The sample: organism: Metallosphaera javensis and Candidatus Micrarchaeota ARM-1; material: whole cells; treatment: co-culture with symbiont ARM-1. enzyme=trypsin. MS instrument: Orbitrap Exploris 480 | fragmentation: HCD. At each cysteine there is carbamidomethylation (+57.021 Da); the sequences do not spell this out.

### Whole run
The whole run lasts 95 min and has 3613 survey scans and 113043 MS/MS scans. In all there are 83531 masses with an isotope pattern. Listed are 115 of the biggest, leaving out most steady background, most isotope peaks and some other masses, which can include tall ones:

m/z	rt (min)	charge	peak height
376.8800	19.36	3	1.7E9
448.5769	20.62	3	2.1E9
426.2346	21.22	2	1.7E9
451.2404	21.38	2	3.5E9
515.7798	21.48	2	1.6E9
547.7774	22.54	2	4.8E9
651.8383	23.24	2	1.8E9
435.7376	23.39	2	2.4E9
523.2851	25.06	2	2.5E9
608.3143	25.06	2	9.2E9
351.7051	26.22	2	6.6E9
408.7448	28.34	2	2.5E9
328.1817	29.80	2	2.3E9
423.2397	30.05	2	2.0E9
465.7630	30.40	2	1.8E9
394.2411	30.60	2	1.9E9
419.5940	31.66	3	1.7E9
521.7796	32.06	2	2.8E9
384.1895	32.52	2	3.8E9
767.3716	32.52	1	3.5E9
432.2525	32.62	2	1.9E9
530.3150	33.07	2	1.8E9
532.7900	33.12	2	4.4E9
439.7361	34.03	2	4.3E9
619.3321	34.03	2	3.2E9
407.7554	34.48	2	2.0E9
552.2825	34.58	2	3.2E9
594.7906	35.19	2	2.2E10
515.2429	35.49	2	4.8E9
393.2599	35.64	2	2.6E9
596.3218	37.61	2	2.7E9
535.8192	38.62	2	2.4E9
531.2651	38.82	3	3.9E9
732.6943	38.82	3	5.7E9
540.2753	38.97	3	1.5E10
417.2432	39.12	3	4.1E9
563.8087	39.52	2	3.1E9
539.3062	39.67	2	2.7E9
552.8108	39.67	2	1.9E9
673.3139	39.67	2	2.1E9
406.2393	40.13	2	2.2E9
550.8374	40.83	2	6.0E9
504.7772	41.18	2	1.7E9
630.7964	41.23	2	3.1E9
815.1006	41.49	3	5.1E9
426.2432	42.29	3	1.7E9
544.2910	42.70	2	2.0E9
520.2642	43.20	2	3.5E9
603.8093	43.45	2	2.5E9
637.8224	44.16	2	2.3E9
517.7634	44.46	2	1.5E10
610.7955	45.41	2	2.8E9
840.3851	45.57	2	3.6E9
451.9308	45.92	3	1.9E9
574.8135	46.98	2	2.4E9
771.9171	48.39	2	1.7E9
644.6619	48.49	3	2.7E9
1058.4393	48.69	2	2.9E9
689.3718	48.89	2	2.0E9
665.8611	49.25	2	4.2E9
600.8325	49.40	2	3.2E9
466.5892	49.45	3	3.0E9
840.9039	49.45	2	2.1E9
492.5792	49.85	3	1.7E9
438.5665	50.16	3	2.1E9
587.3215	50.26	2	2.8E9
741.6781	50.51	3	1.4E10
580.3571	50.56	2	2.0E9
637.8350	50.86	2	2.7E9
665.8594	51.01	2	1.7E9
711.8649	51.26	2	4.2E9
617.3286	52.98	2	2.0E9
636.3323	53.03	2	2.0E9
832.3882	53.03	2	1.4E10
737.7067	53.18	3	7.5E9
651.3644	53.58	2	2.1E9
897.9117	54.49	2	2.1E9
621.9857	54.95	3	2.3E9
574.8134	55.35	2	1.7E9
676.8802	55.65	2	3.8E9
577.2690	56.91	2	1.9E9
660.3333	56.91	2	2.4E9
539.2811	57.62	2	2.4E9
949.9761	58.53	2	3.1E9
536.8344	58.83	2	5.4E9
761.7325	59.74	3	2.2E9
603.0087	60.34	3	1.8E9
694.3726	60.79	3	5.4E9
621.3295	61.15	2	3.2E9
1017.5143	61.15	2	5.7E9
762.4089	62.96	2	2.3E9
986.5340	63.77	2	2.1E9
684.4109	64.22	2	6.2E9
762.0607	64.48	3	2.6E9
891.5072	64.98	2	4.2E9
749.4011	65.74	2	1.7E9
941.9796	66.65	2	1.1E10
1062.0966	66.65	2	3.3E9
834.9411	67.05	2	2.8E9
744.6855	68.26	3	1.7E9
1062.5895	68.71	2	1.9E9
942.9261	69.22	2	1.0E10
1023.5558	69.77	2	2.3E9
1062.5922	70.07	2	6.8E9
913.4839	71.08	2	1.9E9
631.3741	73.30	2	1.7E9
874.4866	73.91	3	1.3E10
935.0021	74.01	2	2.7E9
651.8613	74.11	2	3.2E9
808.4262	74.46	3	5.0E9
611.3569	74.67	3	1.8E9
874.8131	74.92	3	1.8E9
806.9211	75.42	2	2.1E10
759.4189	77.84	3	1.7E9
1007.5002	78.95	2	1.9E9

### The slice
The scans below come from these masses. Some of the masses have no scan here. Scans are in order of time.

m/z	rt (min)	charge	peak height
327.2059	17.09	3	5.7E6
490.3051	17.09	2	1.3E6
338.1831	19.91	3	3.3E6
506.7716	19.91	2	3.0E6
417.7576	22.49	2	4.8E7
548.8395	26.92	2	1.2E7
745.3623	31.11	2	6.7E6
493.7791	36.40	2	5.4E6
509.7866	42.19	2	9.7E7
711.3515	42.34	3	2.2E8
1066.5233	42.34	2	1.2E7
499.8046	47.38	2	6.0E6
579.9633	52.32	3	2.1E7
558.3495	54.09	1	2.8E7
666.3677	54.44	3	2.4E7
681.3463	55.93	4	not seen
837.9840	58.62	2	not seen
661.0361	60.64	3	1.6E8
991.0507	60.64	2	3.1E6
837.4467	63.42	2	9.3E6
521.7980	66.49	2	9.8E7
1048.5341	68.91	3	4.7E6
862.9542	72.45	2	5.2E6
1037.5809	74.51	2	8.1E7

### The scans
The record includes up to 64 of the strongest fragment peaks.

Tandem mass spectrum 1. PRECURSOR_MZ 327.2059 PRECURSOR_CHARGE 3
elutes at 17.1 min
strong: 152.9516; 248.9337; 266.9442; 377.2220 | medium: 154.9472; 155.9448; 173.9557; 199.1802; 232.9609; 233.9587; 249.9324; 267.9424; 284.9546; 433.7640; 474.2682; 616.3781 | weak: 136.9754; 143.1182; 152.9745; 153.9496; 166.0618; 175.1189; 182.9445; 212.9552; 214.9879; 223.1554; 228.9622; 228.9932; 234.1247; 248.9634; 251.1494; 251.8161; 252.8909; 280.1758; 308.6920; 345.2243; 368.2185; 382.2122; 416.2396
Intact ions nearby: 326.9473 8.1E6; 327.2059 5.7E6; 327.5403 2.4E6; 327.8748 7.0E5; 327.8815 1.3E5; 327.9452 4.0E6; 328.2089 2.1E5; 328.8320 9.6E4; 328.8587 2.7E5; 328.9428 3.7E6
Annotated peaks: 377.2220 (y6++); 433.7640 (y7++); 616.3781 (y5+); 474.2682 (y4+); 199.1802 (a2+); 175.1189 (y1+); 308.6920 (y5++); 345.2243 (y3+); 368.2185 (y6-H2O++); 251.8161 (y6+++)
Matches:
* ILHK(+14.02)EGIR [0.90]

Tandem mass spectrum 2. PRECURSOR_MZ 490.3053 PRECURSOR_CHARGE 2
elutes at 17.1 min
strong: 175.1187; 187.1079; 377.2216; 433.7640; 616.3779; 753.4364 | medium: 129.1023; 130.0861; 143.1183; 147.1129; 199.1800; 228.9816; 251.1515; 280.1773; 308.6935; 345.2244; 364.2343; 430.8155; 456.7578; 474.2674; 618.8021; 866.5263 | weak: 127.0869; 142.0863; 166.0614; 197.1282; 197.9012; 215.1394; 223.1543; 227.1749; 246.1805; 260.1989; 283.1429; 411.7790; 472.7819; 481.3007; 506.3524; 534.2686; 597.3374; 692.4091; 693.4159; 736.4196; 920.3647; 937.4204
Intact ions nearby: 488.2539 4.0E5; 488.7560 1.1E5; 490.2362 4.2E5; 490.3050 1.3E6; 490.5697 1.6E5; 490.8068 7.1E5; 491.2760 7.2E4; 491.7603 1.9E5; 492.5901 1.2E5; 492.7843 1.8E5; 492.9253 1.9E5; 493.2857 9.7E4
Same neutral mass as scan 1, at another charge and at about the same time. Shared peaks include scan 1's y1+, y3+, y4+, y5+, y5++, y6++ and y7++.
Annotated peaks: 377.2216 (y6++); 433.7640 (y7++); 753.4364 (y6+); 616.3779 (y5+); 175.1187 (y1+); 474.2674 (y4+); 199.1800 (a2+); 364.2343 (b3+); 345.2244 (y3+); 280.1773 (int(HK(+14.02))); 308.6935 (y5++); 866.5263 (y7+); 251.1515 (int(LH)); 481.3007 (p-H2O++); 227.1749 (b2+); 692.4091 (b6+); 223.1543 (int(LH-CO))
Matches:
* ILHK(+14.02)EGIR [0.90]

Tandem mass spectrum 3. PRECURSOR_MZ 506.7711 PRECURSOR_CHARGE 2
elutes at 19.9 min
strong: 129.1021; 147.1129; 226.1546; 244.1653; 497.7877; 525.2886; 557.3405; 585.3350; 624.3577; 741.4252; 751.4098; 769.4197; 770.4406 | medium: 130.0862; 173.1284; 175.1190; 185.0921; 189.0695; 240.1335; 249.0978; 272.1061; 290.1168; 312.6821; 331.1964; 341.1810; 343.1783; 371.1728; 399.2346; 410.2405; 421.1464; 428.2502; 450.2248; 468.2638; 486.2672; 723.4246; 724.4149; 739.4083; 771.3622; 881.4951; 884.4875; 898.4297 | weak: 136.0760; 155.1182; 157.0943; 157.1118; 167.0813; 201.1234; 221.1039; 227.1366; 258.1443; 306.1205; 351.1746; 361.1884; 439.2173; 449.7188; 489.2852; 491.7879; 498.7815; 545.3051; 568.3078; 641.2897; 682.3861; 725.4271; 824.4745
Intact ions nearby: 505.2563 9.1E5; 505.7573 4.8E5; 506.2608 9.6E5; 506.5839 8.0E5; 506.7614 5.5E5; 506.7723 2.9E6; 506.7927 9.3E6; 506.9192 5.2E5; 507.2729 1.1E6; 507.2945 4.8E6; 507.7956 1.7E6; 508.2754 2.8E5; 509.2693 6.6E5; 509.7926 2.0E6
Annotated peaks: 624.3577 (y6+); 525.2886 (y5+); 723.4246 (y7+); 272.1061 (b3-H2O+); 290.1168 (b3+); 881.4951 (y9+); 175.1190 (y1+); 189.0695 (b2+); 468.2638 (y4+); 240.1335 (int(GTV-H2O)); 312.6821 (y6++); 371.1728 (b4-H2O+); 824.4745 (y8+); 258.1443 (int(GTV)); 351.1746 (int(VGGH))
Matches:
* MGTVVGGHVR [0.99]

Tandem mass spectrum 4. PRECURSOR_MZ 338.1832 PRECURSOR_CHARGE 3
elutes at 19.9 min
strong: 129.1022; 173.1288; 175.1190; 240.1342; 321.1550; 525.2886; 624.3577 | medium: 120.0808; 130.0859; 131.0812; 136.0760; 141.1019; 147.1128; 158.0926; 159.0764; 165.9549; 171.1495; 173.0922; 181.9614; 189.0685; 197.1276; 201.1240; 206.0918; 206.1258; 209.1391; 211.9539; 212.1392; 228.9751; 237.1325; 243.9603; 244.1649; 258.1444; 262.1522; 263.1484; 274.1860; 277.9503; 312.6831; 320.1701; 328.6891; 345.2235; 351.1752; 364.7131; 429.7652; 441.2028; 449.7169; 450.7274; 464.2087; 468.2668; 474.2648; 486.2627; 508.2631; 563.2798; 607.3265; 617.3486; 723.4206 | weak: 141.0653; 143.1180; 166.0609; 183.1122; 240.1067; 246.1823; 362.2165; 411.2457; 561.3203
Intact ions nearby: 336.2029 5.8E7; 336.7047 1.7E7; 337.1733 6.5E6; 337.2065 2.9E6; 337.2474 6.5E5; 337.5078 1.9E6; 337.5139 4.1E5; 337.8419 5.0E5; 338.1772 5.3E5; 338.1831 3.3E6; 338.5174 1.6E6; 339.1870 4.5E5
Same neutral mass as scan 3, in a different charge state and at about the same time. Shared peaks include scan 3's b2+, y1+, y4+, y5+, y6+, y6++ and y7+.
Annotated peaks: 525.2886 (y5+); 624.3577 (y6+); 175.1190 (y1+); 240.1342 (int(GTV-H2O)); 173.1288 (int(TV-CO)); 263.1484 (y5++); 312.6831 (y6++); 468.2668 (y4+); 723.4206 (y7+); 274.1860 (y2+); 351.1752 (int(VGGH)); 258.1444 (int(GTV)); 206.1258 (y3++); 237.1325 (int(HV)); 159.0764 (int(GT)); 189.0685 (b2+); 158.0926 (y1-NH3+); 209.1391 (int(HV-CO)); 131.0812 (int(GT-CO)); 201.1240 (int(TV)); 607.3265 (y6-NH3+); 508.2631 (y5-NH3+); 183.1122 (int(TV-H2O)); 141.0653 (int(GT-H2O)); 362.2165 (y7++); 411.2457 (y3+)
Matches:
* MGTVVGGHVR [0.99]

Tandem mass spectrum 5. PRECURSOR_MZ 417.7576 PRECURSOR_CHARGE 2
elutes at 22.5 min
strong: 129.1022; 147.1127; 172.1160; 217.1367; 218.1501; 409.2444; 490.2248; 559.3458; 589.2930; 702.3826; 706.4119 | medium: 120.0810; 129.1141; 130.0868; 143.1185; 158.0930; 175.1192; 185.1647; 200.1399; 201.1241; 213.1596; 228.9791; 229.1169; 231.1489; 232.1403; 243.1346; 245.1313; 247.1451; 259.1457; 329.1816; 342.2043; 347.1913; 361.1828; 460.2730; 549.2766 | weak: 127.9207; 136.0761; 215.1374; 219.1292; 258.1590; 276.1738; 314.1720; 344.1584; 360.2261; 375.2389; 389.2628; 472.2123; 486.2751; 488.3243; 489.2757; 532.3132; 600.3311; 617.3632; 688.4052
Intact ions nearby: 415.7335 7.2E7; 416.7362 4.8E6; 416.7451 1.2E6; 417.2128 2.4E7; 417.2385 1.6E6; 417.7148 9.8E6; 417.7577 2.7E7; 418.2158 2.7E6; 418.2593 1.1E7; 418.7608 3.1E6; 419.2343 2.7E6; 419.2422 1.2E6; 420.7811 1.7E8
Annotated peaks: 129.1022 (y1-H2O+); 706.4119 (y6+); 218.1501 (y2+); 559.3458 (y5+); 147.1127 (y1+); 409.2444 (p-NH3++); 460.2730 (y4+); 347.1913 (y3+); 130.0868 (y1-NH3+); 329.1816 (y3-H2O+); 120.0810 (Imm-F); 259.1457 (b2-NH3+); 342.2043 (int(VIE)); 200.1399 (y2-H2O+); 201.1241 (y2-NH3+); 617.3632 (b5+); 258.1590 (b2-H2O+); 688.4052 (b6+); 360.2261 (int(FVI)); 314.1720 (int(IEA)); 488.3243 (b4+); 276.1738 (b2+); 375.2389 (b3+); 600.3311 (b5-NH3+)
Matches:
* KFVIEAK [0.99]

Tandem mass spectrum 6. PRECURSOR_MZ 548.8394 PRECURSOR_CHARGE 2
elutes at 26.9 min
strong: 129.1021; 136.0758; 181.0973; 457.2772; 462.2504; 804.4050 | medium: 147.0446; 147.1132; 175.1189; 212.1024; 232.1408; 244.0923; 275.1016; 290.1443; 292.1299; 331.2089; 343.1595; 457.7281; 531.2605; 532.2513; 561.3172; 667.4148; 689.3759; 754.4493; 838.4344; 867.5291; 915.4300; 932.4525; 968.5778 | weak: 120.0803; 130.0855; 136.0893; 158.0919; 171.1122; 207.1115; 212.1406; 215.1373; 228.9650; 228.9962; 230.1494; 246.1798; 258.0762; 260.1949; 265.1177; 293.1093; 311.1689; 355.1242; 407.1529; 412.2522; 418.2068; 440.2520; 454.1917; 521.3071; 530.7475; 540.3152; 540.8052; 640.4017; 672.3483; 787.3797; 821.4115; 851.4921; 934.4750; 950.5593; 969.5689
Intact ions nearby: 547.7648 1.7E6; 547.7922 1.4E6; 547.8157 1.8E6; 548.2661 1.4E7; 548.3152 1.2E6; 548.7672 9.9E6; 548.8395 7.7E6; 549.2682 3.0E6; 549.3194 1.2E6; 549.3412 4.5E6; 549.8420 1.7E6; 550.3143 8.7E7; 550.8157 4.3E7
Annotated peaks: 129.1021 (y1-H2O+); 457.2772 (y4+); 968.5778 (y9+); 667.4148 (y6+); 754.4493 (y7+); 147.1132 (y1+); 867.5291 (y8+); 130.0855 (y1-NH3+); 640.4017 (b6+); 950.5593 (b9+); 851.4921 (b8+); 440.2520 (y4-NH3+); 412.2522 (b4-H2O+); 246.1798 (y2+); 212.1406 (b2-H2O+); 230.1494 (b2+)
Matches:
* KTLSPLPNVK [0.99]

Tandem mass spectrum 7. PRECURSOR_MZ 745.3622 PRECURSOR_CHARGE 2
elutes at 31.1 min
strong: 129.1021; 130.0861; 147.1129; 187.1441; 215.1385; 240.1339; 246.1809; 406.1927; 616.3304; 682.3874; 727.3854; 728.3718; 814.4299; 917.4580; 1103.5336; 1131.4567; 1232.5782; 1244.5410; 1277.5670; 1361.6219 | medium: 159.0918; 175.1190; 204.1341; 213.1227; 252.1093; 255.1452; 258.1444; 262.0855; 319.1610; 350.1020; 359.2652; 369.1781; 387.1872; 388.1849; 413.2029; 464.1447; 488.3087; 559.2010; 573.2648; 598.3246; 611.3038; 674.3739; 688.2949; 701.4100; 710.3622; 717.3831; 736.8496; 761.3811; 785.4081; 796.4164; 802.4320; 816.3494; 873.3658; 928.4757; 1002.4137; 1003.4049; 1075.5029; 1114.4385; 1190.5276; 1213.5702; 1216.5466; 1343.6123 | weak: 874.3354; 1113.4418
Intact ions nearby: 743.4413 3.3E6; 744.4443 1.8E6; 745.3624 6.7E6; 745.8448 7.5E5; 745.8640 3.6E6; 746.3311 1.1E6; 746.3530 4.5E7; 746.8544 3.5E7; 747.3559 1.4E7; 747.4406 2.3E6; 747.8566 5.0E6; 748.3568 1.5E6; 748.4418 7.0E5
Annotated peaks: 129.1021 (y1-H2O+); 147.1129 (y1+); 1131.4567 (b9+); 246.1809 (y2+); 1232.5782 (y10+); 1244.5410 (b10+); 130.0861 (y1-NH3+); 1361.6219 (y11+); 1103.5336 (y9+); 240.1339 (b2-H2O+); 917.4580 (y8+); 1343.6123 (b11+); 802.4320 (y7+); 688.2949 (b5+); 674.3739 (y6+); 1002.4137 (b8+); 258.1444 (b2+); 736.8496 (p-NH3++); 387.1872 (b3+); 359.2652 (y3+); 785.4081 (y7-NH3+); 1216.5466 (a10+); 488.3087 (y4+); 159.0918 (Imm-W); 573.2648 (b4+); 1114.4385 (b9-NH3+); 816.3494 (b6+); 369.1781 (b3-H2O+); 873.3658 (b7+); 1113.4418 (b9-H2O+)
Matches:
* KEEWDQGEEIVK [0.99]

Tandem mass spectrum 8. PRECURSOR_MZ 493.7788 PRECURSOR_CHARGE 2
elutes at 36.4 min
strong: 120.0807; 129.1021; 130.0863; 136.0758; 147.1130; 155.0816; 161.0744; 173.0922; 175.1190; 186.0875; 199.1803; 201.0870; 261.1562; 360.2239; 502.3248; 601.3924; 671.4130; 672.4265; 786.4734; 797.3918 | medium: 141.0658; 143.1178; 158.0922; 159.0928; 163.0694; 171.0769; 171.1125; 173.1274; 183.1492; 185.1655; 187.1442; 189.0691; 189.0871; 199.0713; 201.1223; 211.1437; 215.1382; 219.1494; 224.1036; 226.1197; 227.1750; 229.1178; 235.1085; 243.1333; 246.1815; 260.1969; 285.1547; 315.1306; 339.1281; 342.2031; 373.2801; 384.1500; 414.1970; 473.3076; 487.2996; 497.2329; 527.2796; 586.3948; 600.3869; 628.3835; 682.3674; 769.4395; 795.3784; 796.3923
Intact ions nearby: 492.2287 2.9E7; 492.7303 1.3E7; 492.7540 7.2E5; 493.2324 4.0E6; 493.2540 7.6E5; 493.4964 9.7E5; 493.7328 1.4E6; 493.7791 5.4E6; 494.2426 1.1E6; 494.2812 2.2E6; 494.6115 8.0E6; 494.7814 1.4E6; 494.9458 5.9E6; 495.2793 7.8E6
Annotated peaks: 129.1021 (y1-H2O+); 173.0922 (a2+); 147.1130 (y1+); 786.4734 (y7+); 201.0870 (b2+); 130.0863 (y1-NH3+); 672.4265 (y6+); 502.3248 (y4+); 601.3924 (y5+); 260.1969 (y2+); 414.1970 (int(ENAV)); 373.2801 (y3+); 315.1306 (b3+); 342.2031 (int(VEL)); 285.1547 (int(NAV)); 769.4395 (y7-NH3+)
Matches:
* AENAVELLK [0.99]

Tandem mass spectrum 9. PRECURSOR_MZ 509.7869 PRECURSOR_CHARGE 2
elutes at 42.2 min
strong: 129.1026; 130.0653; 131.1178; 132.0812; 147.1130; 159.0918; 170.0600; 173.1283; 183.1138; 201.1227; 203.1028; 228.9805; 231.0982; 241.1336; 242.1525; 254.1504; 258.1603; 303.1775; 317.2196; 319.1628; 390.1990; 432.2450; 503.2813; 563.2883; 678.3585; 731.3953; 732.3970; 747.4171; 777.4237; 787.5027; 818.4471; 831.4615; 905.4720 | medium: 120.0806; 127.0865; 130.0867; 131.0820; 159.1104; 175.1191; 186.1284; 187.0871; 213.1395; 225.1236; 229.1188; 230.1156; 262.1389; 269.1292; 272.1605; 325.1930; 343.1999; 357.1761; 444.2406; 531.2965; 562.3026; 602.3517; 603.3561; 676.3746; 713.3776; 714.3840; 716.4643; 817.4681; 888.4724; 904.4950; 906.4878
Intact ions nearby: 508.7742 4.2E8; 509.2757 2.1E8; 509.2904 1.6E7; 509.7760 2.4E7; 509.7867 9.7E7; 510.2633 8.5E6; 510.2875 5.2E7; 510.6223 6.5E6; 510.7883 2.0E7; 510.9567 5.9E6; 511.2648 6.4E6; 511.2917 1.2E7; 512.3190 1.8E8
Annotated peaks: 777.4237 (y6+); 303.1775 (y2+); 242.1525 (b2+); 678.3585 (y5+); 905.4720 (y7+); 225.1236 (b2-NH3+); 888.4724 (y7-NH3+); 175.1191 (y1+); 531.2965 (y4+); 120.0806 (Imm-F); 444.2406 (y7-H2O++); 357.1761 (int(LDQ))
Matches:
* LQVFLDQR [0.95]
Further peaks fit a co-eluting peptide: WVEVLAGDK (2+, m/z 508.77): 147.1130 (y1+); 262.1389 (y2+); 319.1628 (y3+); 390.1990 (y4+); 503.2813 (y5+); 602.3517 (y6+); 731.3953 (y7+)

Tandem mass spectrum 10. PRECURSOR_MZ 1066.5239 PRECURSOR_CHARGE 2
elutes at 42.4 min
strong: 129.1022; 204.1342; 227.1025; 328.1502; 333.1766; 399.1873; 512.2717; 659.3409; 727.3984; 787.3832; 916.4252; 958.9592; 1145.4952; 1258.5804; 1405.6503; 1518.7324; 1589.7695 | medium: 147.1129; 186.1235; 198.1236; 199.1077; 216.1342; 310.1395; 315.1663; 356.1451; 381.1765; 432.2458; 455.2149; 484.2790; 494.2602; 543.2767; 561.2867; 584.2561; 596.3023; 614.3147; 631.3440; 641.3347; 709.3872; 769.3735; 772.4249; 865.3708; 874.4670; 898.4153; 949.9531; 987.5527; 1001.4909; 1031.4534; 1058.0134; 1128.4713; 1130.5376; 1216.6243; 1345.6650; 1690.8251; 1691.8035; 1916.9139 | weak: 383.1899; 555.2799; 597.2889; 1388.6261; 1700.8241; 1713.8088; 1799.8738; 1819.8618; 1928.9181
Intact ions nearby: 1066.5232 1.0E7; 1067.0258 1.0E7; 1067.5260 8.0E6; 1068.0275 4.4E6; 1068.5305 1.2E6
Annotated peaks: 1405.6503 (y12+); 787.3832 (y7+); 129.1022 (y1-H2O+); 1145.4952 (y10+); 399.1873 (int(PETA)); 1258.5804 (y11+); 512.2717 (int(PETAI)); 1518.7324 (y13+); 204.1342 (y2+); 227.1025 (int(PE)); 328.1502 (int(PET)); 958.9592 (y17++); 333.1766 (y3+); 659.3409 (int(PETAIF)); 916.4252 (y8+); 727.3984 (b7+); 1589.7695 (y14+); 432.2458 (y4+); 216.1342 (b2+); 1031.4534 (y9+); 1916.9139 (y17+); 1345.6650 (b12+); 315.1663 (y3-H2O+); 1690.8251 (y15+); 874.4670 (b8+); 356.1451 (int(EPE)); 561.2867 (y5+); 614.3147 (b6+); 987.5527 (b9+); 199.1077 (b2-NH3+); 310.1395 (int(PET-H2O)); 898.4153 (y8-H2O+); 584.2561 (int(PEEVE)); 455.2149 (int(PEEV)); 1216.6243 (b11+); 543.2767 (b5+); 1058.0134 (p-NH3++); 949.9531 (y17-H2O++); 147.1129 (y1+); 709.3872 (b7-H2O+); 596.3023 (b6-H2O+); 1128.4713 (y10-NH3+); 769.3735 (y7-H2O+); 198.1236 (b2-H2O+); 186.1235 (y2-H2O+); 597.2889 (b6-NH3+); 1819.8618 (y16+); 1928.9181 (b17+); 1799.8738 (b16+); 1388.6261 (y12-NH3+)
Matches:
* SKPETAIFINDEPEEVEGK [0.99]

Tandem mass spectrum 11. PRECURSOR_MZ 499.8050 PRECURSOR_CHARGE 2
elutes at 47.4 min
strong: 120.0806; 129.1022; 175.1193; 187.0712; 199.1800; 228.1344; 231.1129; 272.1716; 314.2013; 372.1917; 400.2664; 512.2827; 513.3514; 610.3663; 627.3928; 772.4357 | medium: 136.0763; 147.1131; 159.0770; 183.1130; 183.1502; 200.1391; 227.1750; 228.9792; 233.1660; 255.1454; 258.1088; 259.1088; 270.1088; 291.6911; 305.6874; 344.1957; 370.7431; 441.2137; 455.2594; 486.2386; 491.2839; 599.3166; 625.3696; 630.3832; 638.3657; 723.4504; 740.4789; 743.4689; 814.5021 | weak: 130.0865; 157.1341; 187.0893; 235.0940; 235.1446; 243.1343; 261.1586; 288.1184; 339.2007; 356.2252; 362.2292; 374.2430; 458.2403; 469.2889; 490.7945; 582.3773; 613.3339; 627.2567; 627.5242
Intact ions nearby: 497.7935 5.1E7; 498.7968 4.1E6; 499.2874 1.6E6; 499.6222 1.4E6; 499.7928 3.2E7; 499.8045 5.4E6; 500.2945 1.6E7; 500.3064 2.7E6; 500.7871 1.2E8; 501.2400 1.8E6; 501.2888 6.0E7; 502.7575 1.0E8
Annotated peaks: 228.1344 (y4++); 199.1800 (a2+); 129.1022 (y1-H2O+); 120.0806 (Imm-F); 772.4357 (y7+); 512.2827 (y5+); 227.1750 (b2+); 455.2594 (y4+); 147.1131 (y1+); 625.3696 (y6+); 491.2839 (p-NH3++); 130.0865 (y1-NH3+); 261.1586 (y2+); 374.2430 (b3+); 490.7945 (p-H2O++)
Matches:
* LIFIGPPNK [0.99]

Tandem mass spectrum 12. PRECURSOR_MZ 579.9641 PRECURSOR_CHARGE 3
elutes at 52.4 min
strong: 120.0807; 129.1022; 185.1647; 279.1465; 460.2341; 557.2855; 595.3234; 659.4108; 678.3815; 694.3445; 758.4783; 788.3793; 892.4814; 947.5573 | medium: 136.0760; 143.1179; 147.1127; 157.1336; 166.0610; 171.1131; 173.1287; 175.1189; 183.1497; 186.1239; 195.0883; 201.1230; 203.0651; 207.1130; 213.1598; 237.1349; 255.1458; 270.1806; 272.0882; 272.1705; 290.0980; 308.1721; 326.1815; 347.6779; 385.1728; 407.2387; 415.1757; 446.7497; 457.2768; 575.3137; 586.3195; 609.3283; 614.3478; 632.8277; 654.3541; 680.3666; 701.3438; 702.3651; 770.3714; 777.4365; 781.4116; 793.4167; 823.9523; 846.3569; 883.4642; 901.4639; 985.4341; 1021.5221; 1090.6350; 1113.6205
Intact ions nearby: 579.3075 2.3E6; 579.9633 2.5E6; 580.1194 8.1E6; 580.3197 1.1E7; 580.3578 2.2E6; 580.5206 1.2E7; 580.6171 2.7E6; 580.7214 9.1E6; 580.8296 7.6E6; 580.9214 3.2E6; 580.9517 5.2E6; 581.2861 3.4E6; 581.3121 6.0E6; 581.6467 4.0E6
Annotated peaks: none made
Matches: no reliable match
Some peaks fit a peptide that may have been co-isolated: KGGTIEDSILVHGLVLDKEVVHPGMPR (5+, m/z 580.12): 175.1189 (y1+); 186.1239 (b2+); 272.1705 (y2+); 457.2768 (b5+); 460.2341 (y4+); 557.2855 (y5+); 586.3195 (b6+); 694.3445 (y6+); 701.3438 (b7+); 788.3793 (b8+); 793.4167 (y7+); 892.4814 (y8+); 901.4639 (b9+); 1021.5221 (y9+); 1113.6205 (b11+)

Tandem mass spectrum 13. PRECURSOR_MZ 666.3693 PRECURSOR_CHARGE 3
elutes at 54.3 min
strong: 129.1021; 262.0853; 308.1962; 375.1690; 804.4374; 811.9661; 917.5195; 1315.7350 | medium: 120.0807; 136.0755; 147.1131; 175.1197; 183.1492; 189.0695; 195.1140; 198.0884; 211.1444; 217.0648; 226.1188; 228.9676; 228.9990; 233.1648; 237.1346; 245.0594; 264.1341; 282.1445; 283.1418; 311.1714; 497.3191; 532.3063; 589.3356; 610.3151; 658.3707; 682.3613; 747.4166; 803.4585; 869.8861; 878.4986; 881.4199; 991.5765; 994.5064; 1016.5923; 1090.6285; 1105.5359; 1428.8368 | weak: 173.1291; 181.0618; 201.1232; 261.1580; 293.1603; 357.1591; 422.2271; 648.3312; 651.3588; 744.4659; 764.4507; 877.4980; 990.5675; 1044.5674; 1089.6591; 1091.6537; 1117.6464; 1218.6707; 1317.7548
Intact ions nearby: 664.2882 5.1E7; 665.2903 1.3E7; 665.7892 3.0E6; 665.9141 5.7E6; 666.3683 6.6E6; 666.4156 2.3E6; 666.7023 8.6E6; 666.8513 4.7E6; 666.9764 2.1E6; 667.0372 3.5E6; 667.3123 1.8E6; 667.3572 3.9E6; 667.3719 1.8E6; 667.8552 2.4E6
Annotated peaks: 811.9661 (y15++); 262.0853 (b2+); 804.4374 (y7+); 375.1690 (b3+); 917.5195 (y8+); 1315.7350 (y12+); 129.1021 (y1-H2O+); 308.1962 (int(LPP)); 311.1714 (b3-CH4SO+); 183.1492 (int(LP-CO)); 658.3707 (y12++); 497.3191 (y4+); 136.0755 (Imm-Y); 147.1131 (y1+); 803.4585 (y15-NH3++); 682.3613 (b6+); 747.4166 (y6+); 211.1444 (int(LP)); 245.0594 (b2-NH3+); 1016.5923 (y9+); 198.0884 (b2-CH4SO+); 1428.8368 (y13+); 195.1140 (int(PP)); 1218.6707 (y11+); 201.1232 (int(TV)); 1117.6464 (y10+); 357.1591 (b3-H2O+); 173.1291 (int(TV-CO))
Matches:
* M(+15.99)NLPPLPTTVIGSYPRPK [0.99]

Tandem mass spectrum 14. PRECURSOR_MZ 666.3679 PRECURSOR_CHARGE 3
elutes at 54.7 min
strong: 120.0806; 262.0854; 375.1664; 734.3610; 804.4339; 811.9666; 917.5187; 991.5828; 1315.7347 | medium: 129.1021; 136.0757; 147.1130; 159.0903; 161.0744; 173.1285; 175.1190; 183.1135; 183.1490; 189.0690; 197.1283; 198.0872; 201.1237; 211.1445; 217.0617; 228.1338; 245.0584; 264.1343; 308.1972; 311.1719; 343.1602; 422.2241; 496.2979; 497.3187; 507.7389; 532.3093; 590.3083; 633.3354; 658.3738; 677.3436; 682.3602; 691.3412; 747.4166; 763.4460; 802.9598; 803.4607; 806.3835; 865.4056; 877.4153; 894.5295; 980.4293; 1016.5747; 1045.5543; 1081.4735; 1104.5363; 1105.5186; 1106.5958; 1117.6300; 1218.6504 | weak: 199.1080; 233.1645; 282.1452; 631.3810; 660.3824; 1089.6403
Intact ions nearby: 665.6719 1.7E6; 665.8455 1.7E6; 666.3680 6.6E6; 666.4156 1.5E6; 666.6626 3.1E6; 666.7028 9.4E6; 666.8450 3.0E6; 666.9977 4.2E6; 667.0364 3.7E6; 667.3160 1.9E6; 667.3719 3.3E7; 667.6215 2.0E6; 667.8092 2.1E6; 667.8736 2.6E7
Same precursor as scan 13 and at about the same time. Shared peaks include scan 13's y6+, y7+, y8+, y9+, y10+, y12+, y12++ and y15++.
Annotated peaks: 811.9666 (y15++); 804.4339 (y7+); 262.0854 (b2+); 917.5187 (y8+); 375.1664 (b3+); 1315.7347 (y12+); 129.1021 (y1-H2O+); 201.1237 (int(TV)); 308.1972 (int(LPP)); 136.0757 (Imm-Y); 173.1285 (int(TV-CO)); 147.1130 (y1+); 228.1338 (int(NL)); 658.3738 (y12++); 682.3602 (b6+); 311.1719 (b3-CH4SO+); 747.4166 (y6+); 497.3187 (y4+); 245.0584 (b2-NH3+); 183.1490 (int(LP-CO)); 1016.5747 (y9+); 198.0872 (b2-CH4SO+); 763.4460 (y14++); 803.4607 (y15-NH3++); 1117.6300 (y10+); 183.1135 (int(TV-H2O)); 211.1445 (int(LP)); 802.9598 (y15-H2O++); 660.3824 (y5+); 199.1080 (int(PT))
Matches:
* M(+15.99)NLPPLPTTVIGSYPRPK [0.99]

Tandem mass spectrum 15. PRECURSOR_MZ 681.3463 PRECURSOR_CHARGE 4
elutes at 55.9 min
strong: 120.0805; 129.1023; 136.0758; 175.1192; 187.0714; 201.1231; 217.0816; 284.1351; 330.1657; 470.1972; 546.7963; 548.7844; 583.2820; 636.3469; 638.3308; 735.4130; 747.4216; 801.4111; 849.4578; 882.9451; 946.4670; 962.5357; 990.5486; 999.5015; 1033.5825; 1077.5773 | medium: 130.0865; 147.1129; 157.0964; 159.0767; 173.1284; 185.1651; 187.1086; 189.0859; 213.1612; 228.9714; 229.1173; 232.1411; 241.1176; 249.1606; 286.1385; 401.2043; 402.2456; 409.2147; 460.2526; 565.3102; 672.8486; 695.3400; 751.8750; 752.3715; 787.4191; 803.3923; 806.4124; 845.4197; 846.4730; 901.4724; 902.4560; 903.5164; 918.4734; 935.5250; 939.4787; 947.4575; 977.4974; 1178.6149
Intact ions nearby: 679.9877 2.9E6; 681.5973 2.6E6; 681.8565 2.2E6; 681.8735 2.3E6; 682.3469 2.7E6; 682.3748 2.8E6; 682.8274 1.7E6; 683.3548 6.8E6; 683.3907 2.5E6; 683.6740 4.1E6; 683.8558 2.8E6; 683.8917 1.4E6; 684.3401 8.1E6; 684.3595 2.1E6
Annotated peaks: 136.0758 (Imm-Y); 946.4670 (y16-H2O++); 583.2820 (y5+); 470.1972 (y4+); 284.1351 (y2+); 801.4111 (b14++); 201.1231 (a2+); 882.9451 (b15++); 939.4787 (b16++); 229.1173 (b2+); 695.3400 (b12++); 752.3715 (b13++ isotope); 751.8750 (b13++); 845.4197 (y7+)
Matches:
* EVIKVEDGNMHHLVYLYVIGEHQ [0.90]

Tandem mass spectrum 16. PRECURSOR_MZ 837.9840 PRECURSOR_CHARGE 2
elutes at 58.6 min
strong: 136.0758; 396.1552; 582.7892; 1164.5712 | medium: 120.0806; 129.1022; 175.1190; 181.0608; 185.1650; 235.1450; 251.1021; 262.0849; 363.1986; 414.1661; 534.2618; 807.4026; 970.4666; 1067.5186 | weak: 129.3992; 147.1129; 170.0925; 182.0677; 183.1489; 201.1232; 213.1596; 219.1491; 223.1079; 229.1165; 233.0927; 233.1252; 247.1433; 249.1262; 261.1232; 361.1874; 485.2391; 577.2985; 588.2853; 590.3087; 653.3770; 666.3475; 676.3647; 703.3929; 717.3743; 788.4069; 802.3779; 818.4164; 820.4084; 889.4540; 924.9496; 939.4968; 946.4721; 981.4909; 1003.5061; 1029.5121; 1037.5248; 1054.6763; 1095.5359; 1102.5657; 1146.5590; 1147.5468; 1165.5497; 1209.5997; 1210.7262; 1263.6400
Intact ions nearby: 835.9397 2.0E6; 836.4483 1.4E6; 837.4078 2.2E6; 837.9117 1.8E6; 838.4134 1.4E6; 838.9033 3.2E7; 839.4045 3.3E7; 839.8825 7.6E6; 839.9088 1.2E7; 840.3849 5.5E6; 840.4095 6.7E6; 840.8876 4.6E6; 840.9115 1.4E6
Annotated peaks: 136.0758 (Imm-Y); 175.1190 (y1+); 1054.6763 (y9+)
Matches:
* MGIYGVEVVITKPLR [0.60]
* anything else [0.40]
Further peaks fit a co-eluting peptide: YSYVPPYMVVDTSR (2+, m/z 838.90): 251.1021 (b2+); 363.1986 (y3+); 414.1661 (b3+); 577.2985 (y5+); 676.3647 (y6+); 807.4026 (y7+); 970.4666 (y8+); 1067.5186 (y9+); 1164.5712 (y10+); 1263.6400 (y11+)

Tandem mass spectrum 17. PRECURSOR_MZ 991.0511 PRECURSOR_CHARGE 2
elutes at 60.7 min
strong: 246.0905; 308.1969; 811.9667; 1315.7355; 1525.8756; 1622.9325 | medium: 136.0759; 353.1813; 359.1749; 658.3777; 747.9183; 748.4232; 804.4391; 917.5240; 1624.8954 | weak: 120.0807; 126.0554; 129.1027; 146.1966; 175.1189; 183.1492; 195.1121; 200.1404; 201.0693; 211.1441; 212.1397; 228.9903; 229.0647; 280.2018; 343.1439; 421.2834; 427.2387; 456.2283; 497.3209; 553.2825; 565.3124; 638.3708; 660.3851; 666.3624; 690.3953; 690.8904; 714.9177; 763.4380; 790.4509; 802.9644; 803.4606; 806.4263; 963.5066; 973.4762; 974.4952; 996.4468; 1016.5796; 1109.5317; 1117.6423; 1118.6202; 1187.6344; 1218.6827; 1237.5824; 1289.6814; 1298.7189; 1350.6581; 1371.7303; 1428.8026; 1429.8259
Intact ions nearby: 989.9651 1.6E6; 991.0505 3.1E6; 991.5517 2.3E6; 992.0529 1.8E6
Against scan 14, this peptide measures about 15.99 Da lighter. Shared peaks include scan 14's y7+, y8+, y9+, y10+, y12+, y12++, y14++ and y15++. Shifted by that mass: scan 14's b2+ to 246.0905, b3+ to 359.1749, b6+ to 666.3624.
Annotated peaks: 811.9667 (y15++); 1315.7355 (y12+); 246.0905 (b2+); 1525.8756 (y14+); 1622.9325 (y15+); 308.1969 (int(LPP)); 804.4391 (y7+); 917.5240 (y8+); 658.3777 (y12++); 359.1749 (b3+); 136.0759 (Imm-Y); 803.4606 (y15-NH3++); 211.1441 (int(LP)); 183.1492 (int(LP-CO)); 497.3209 (y4+); 666.3624 (b6+); 195.1121 (int(PP)); 1428.8026 (y13+); 1117.6423 (y10+); 638.3708 (a6+); 1016.5796 (y9+); 553.2825 (b5+); 129.1027 (y1-H2O+); 1298.7189 (y12-NH3+); 229.0647 (b2-NH3+); 763.4380 (y14++); 456.2283 (b4+); 802.9644 (y15-H2O++); 660.3851 (y5+); 1218.6827 (y11+); 714.9177 (y13++); 421.2834 (int(LPPL))
Matches:
* MNLPPLPTTVIGSYPRPK [0.99]

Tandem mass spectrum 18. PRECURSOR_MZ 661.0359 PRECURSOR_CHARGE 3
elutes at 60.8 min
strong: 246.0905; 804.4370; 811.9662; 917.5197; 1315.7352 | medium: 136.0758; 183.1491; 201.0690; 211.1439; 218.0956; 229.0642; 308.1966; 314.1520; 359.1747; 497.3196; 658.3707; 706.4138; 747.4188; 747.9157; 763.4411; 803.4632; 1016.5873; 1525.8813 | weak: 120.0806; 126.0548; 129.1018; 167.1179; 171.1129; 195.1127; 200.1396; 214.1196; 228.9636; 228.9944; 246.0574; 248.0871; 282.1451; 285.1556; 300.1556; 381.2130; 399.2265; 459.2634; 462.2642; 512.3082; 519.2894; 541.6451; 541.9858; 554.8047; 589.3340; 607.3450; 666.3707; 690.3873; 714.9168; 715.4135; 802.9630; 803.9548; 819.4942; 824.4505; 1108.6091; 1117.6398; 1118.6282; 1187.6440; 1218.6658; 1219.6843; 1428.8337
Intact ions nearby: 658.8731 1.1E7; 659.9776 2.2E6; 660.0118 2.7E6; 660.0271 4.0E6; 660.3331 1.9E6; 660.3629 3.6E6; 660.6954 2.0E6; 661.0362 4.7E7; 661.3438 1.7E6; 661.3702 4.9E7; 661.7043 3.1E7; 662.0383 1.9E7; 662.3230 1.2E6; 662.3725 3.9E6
Same neutral mass as scan 17, at another charge and at about the same time. Shared peaks include scan 17's y10+, y12+, y12++, y13+, y13++, y14+, y14++ and y15++.
Annotated peaks: 811.9662 (y15++); 246.0905 (b2+); 1315.7352 (y12+); 804.4370 (y7+); 917.5197 (y8+); 308.1966 (int(LPP)); 658.3707 (y12++); 497.3196 (y4+); 183.1491 (int(LP-CO)); 229.0642 (b2-NH3+); 359.1747 (b3+); 136.0758 (Imm-Y); 211.1439 (int(LP)); 218.0956 (a2+); 747.4188 (y6+); 763.4411 (y14++); 1525.8813 (y14+); 1016.5873 (y9+); 1117.6398 (y10+); 195.1127 (int(PP)); 1428.8337 (y13+); 607.3450 (int(PPLPTT)); 399.2265 (int(PTTV)); 282.1451 (int(PTT-H2O)); 666.3707 (b6+); 129.1018 (y1-H2O+); 167.1179 (int(PP-CO)); 171.1129 (int(IG)); 715.4135 (y13++ isotope); 512.3082 (int(PTTVI)); 802.9630 (y15-H2O++); 541.6451 (y15+++); 714.9168 (y13++); 459.2634 (y8++); 300.1556 (int(PTT))
Matches:
* MNLPPLPTTVIGSYPRPK [0.99]

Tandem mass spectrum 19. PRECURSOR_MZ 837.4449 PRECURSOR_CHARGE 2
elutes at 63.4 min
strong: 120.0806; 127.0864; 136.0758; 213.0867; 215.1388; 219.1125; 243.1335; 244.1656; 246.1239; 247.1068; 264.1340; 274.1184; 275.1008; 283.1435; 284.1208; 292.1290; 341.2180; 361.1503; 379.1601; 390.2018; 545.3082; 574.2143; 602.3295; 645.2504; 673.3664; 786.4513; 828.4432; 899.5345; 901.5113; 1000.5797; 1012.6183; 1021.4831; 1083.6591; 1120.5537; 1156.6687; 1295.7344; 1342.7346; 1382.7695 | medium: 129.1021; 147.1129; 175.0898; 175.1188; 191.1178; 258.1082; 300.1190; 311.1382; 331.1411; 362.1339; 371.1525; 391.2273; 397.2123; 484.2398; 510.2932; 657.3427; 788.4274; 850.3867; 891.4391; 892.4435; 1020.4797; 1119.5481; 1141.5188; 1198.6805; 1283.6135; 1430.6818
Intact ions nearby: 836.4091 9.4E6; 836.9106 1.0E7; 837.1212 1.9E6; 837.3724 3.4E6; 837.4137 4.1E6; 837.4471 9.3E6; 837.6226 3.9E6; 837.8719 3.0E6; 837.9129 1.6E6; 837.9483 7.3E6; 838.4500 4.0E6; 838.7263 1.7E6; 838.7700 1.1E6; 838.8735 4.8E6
Annotated peaks: none made
Matches: unidentified

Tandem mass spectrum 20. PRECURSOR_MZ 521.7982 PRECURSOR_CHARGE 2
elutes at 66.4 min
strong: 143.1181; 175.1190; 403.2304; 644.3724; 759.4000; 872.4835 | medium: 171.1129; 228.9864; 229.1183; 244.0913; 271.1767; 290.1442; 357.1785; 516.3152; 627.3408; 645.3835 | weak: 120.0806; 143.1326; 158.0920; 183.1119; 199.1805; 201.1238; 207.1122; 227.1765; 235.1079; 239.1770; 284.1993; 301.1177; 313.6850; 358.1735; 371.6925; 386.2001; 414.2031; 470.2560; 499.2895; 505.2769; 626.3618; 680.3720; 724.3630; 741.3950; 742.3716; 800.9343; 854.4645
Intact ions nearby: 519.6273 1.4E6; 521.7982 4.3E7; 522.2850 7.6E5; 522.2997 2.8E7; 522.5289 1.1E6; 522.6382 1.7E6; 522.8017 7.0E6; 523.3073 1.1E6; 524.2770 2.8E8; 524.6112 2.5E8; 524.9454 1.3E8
Annotated peaks: 759.4000 (y6+); 143.1181 (a2+); 872.4835 (y7+); 175.1190 (y1+); 644.3724 (y5+); 403.2304 (y3+); 171.1129 (b2+); 516.3152 (y4+); 357.1785 (int(IDQ)); 290.1442 (y2+); 229.1183 (int(ID)); 627.3408 (y5-NH3+); 244.0913 (int(DQ)); 742.3716 (y6-NH3+); 201.1238 (int(ID-CO)); 313.6850 (y5-H2O++); 626.3618 (y5-H2O+); 284.1993 (b3+); 386.2001 (y3-NH3+); 199.1805 (int(LI-CO)); 158.0920 (y1-NH3+); 741.3950 (y6-H2O+); 499.2895 (y4-NH3+); 371.6925 (y6-NH3++); 227.1765 (int(LI))
Matches:
* GLIDQILDR [0.99]

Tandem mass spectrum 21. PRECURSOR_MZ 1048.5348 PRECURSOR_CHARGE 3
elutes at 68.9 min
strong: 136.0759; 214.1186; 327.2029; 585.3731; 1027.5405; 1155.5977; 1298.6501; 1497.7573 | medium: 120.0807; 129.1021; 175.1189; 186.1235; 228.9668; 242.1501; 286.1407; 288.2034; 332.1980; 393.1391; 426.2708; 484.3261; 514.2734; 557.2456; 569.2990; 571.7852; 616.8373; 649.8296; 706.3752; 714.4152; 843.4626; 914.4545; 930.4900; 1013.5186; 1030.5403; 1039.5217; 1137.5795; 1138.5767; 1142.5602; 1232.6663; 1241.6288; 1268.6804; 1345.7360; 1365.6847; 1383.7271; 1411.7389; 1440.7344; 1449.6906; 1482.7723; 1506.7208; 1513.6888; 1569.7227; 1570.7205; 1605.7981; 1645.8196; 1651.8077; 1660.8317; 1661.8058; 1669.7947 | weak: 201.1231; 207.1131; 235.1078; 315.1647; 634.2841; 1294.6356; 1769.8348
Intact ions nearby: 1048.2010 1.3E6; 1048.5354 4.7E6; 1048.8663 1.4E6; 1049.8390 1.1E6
Annotated peaks: 1027.5405 (y9+); 1155.5977 (y10+); 1298.6501 (b12+); 585.3731 (y5+); 136.0759 (Imm-Y); 1497.7573 (y14+); 649.8296 (b12++); 1142.5602 (b10+); 1482.7723 (b14+); 1013.5186 (b9+); 1411.7389 (b13+); 393.1391 (int(YGGD)); 1138.5767 (y10-NH3+); 1241.6288 (b11+); 175.1189 (y1+); 1660.8317 (y15+); 843.4626 (y7+); 914.4545 (b8+); 714.4152 (y6+); 514.2734 (y9++); 120.0807 (Imm-F); 1268.6804 (y11+); 288.2034 (y2+); 930.4900 (y8+); 557.2456 (b5+); 1440.7344 (y13+); 1365.6847 (y12-H2O+); 571.7852 (b10++); 569.2990 (y10-H2O++); 1383.7271 (y12+); 242.1501 (int(IQ)); 706.3752 (b13++); 286.1407 (int(EVG)); 1645.8196 (b15+); 1137.5795 (y10-H2O+); 201.1231 (int(TV)); 235.1078 (b2+); 207.1131 (a2+)
Matches:
* AYQGHPFIVEVGLAYGGDIQPSEEPTVLR selected as M+1 [0.99]

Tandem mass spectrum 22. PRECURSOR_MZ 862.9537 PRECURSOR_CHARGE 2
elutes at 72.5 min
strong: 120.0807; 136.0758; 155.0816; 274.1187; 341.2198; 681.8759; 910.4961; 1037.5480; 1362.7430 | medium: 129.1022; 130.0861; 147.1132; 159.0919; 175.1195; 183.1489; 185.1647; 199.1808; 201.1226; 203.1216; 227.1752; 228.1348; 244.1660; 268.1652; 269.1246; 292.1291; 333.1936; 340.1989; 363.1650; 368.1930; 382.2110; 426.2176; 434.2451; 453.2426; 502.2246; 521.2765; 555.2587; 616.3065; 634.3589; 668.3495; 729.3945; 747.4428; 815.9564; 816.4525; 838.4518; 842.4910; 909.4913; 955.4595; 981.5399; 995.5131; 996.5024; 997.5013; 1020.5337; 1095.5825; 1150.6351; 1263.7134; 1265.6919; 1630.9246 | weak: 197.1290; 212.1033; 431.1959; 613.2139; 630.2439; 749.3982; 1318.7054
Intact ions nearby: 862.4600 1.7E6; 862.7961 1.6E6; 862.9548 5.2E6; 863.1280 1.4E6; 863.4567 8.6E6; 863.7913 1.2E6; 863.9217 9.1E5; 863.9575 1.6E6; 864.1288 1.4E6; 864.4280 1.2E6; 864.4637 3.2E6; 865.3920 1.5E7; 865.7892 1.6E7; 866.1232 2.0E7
Annotated peaks: none made
Matches: no confident match

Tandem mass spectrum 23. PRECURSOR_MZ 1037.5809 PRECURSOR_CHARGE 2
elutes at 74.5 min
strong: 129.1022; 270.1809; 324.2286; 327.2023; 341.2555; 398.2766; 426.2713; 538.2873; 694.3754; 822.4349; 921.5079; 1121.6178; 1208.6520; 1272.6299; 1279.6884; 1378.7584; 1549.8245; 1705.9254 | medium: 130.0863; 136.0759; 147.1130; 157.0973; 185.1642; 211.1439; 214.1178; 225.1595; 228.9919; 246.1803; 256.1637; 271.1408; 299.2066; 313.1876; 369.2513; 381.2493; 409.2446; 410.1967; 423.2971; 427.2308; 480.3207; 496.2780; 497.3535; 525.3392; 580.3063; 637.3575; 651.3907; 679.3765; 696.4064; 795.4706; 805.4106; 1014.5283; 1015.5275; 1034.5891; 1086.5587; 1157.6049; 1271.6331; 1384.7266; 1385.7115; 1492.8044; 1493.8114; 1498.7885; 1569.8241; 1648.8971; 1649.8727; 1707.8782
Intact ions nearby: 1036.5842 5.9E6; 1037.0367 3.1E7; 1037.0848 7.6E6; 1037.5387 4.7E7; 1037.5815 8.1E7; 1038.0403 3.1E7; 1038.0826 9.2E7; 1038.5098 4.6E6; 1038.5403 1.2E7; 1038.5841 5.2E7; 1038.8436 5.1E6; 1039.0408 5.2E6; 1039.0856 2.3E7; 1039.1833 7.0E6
Annotated peaks: 1279.6884 (y12+); 1549.8245 (y15+); 270.1809 (b3+); 1208.6520 (y11+); 426.2713 (b5+); 1705.9254 (y17+); 398.2766 (a5+); 694.3754 (y6+); 327.2023 (int(GIVG)); 822.4349 (y7+); 538.2873 (y4+); 1121.6178 (y10+); 921.5079 (y8+); 1378.7584 (y13+); 129.1022 (a2+); 341.2555 (a4+); 805.4106 (y7-NH3+); 157.0973 (b2+); 271.1408 (int(VGN)); 313.1876 (int(VGVG)); 147.1130 (y1+); 1493.8114 (y14+ isotope); 1034.5891 (y9+); 409.2446 (y3+); 679.3765 (b8-NH3+); 1492.8044 (y14+); 1648.8971 (y16+); 696.4064 (b8+); 525.3392 (b6+); 795.4706 (b9+); 246.1803 (y2+); 214.1178 (int(NV)); 369.2513 (b4+); 637.3575 (y5+); 256.1637 (int(VGV)); 130.0863 (y1-NH3+); 136.0759 (Imm-Y)
Matches:
* VGIVGVGNVASSLVQGVEYVK [0.99]

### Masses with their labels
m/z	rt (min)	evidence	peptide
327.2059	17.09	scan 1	ILHK(+14.02)EGIR
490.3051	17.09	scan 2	ILHK(+14.02)EGIR
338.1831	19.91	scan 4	MGTVVGGHVR
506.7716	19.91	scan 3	MGTVVGGHVR
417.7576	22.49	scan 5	KFVIEAK
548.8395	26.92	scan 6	KTLSPLPNVK
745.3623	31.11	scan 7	KEEWDQGEEIVK
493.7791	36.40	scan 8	AENAVELLK
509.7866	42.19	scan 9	LQVFLDQR
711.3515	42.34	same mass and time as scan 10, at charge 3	SKPETAIFINDEPEEVEGK
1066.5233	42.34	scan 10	SKPETAIFINDEPEEVEGK
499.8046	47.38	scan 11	LIFIGPPNK
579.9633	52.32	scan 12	unassigned
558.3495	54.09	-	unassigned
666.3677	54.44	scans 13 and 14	M(+15.99)NLPPLPTTVIGSYPRPK
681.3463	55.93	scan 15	EVIKVEDGNMHHLVYLYVIGEHQ
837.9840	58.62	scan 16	MGIYGVEVVITKPLR (uncertain)
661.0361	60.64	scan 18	MNLPPLPTTVIGSYPRPK
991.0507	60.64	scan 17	MNLPPLPTTVIGSYPRPK
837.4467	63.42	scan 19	unassigned
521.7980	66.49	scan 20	GLIDQILDR
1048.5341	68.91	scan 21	AYQGHPFIVEVGLAYGGDIQPSEEPTVLR selected as M+1
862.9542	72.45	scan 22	unassigned
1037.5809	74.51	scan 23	VGIVGVGNVASSLVQGVEYVK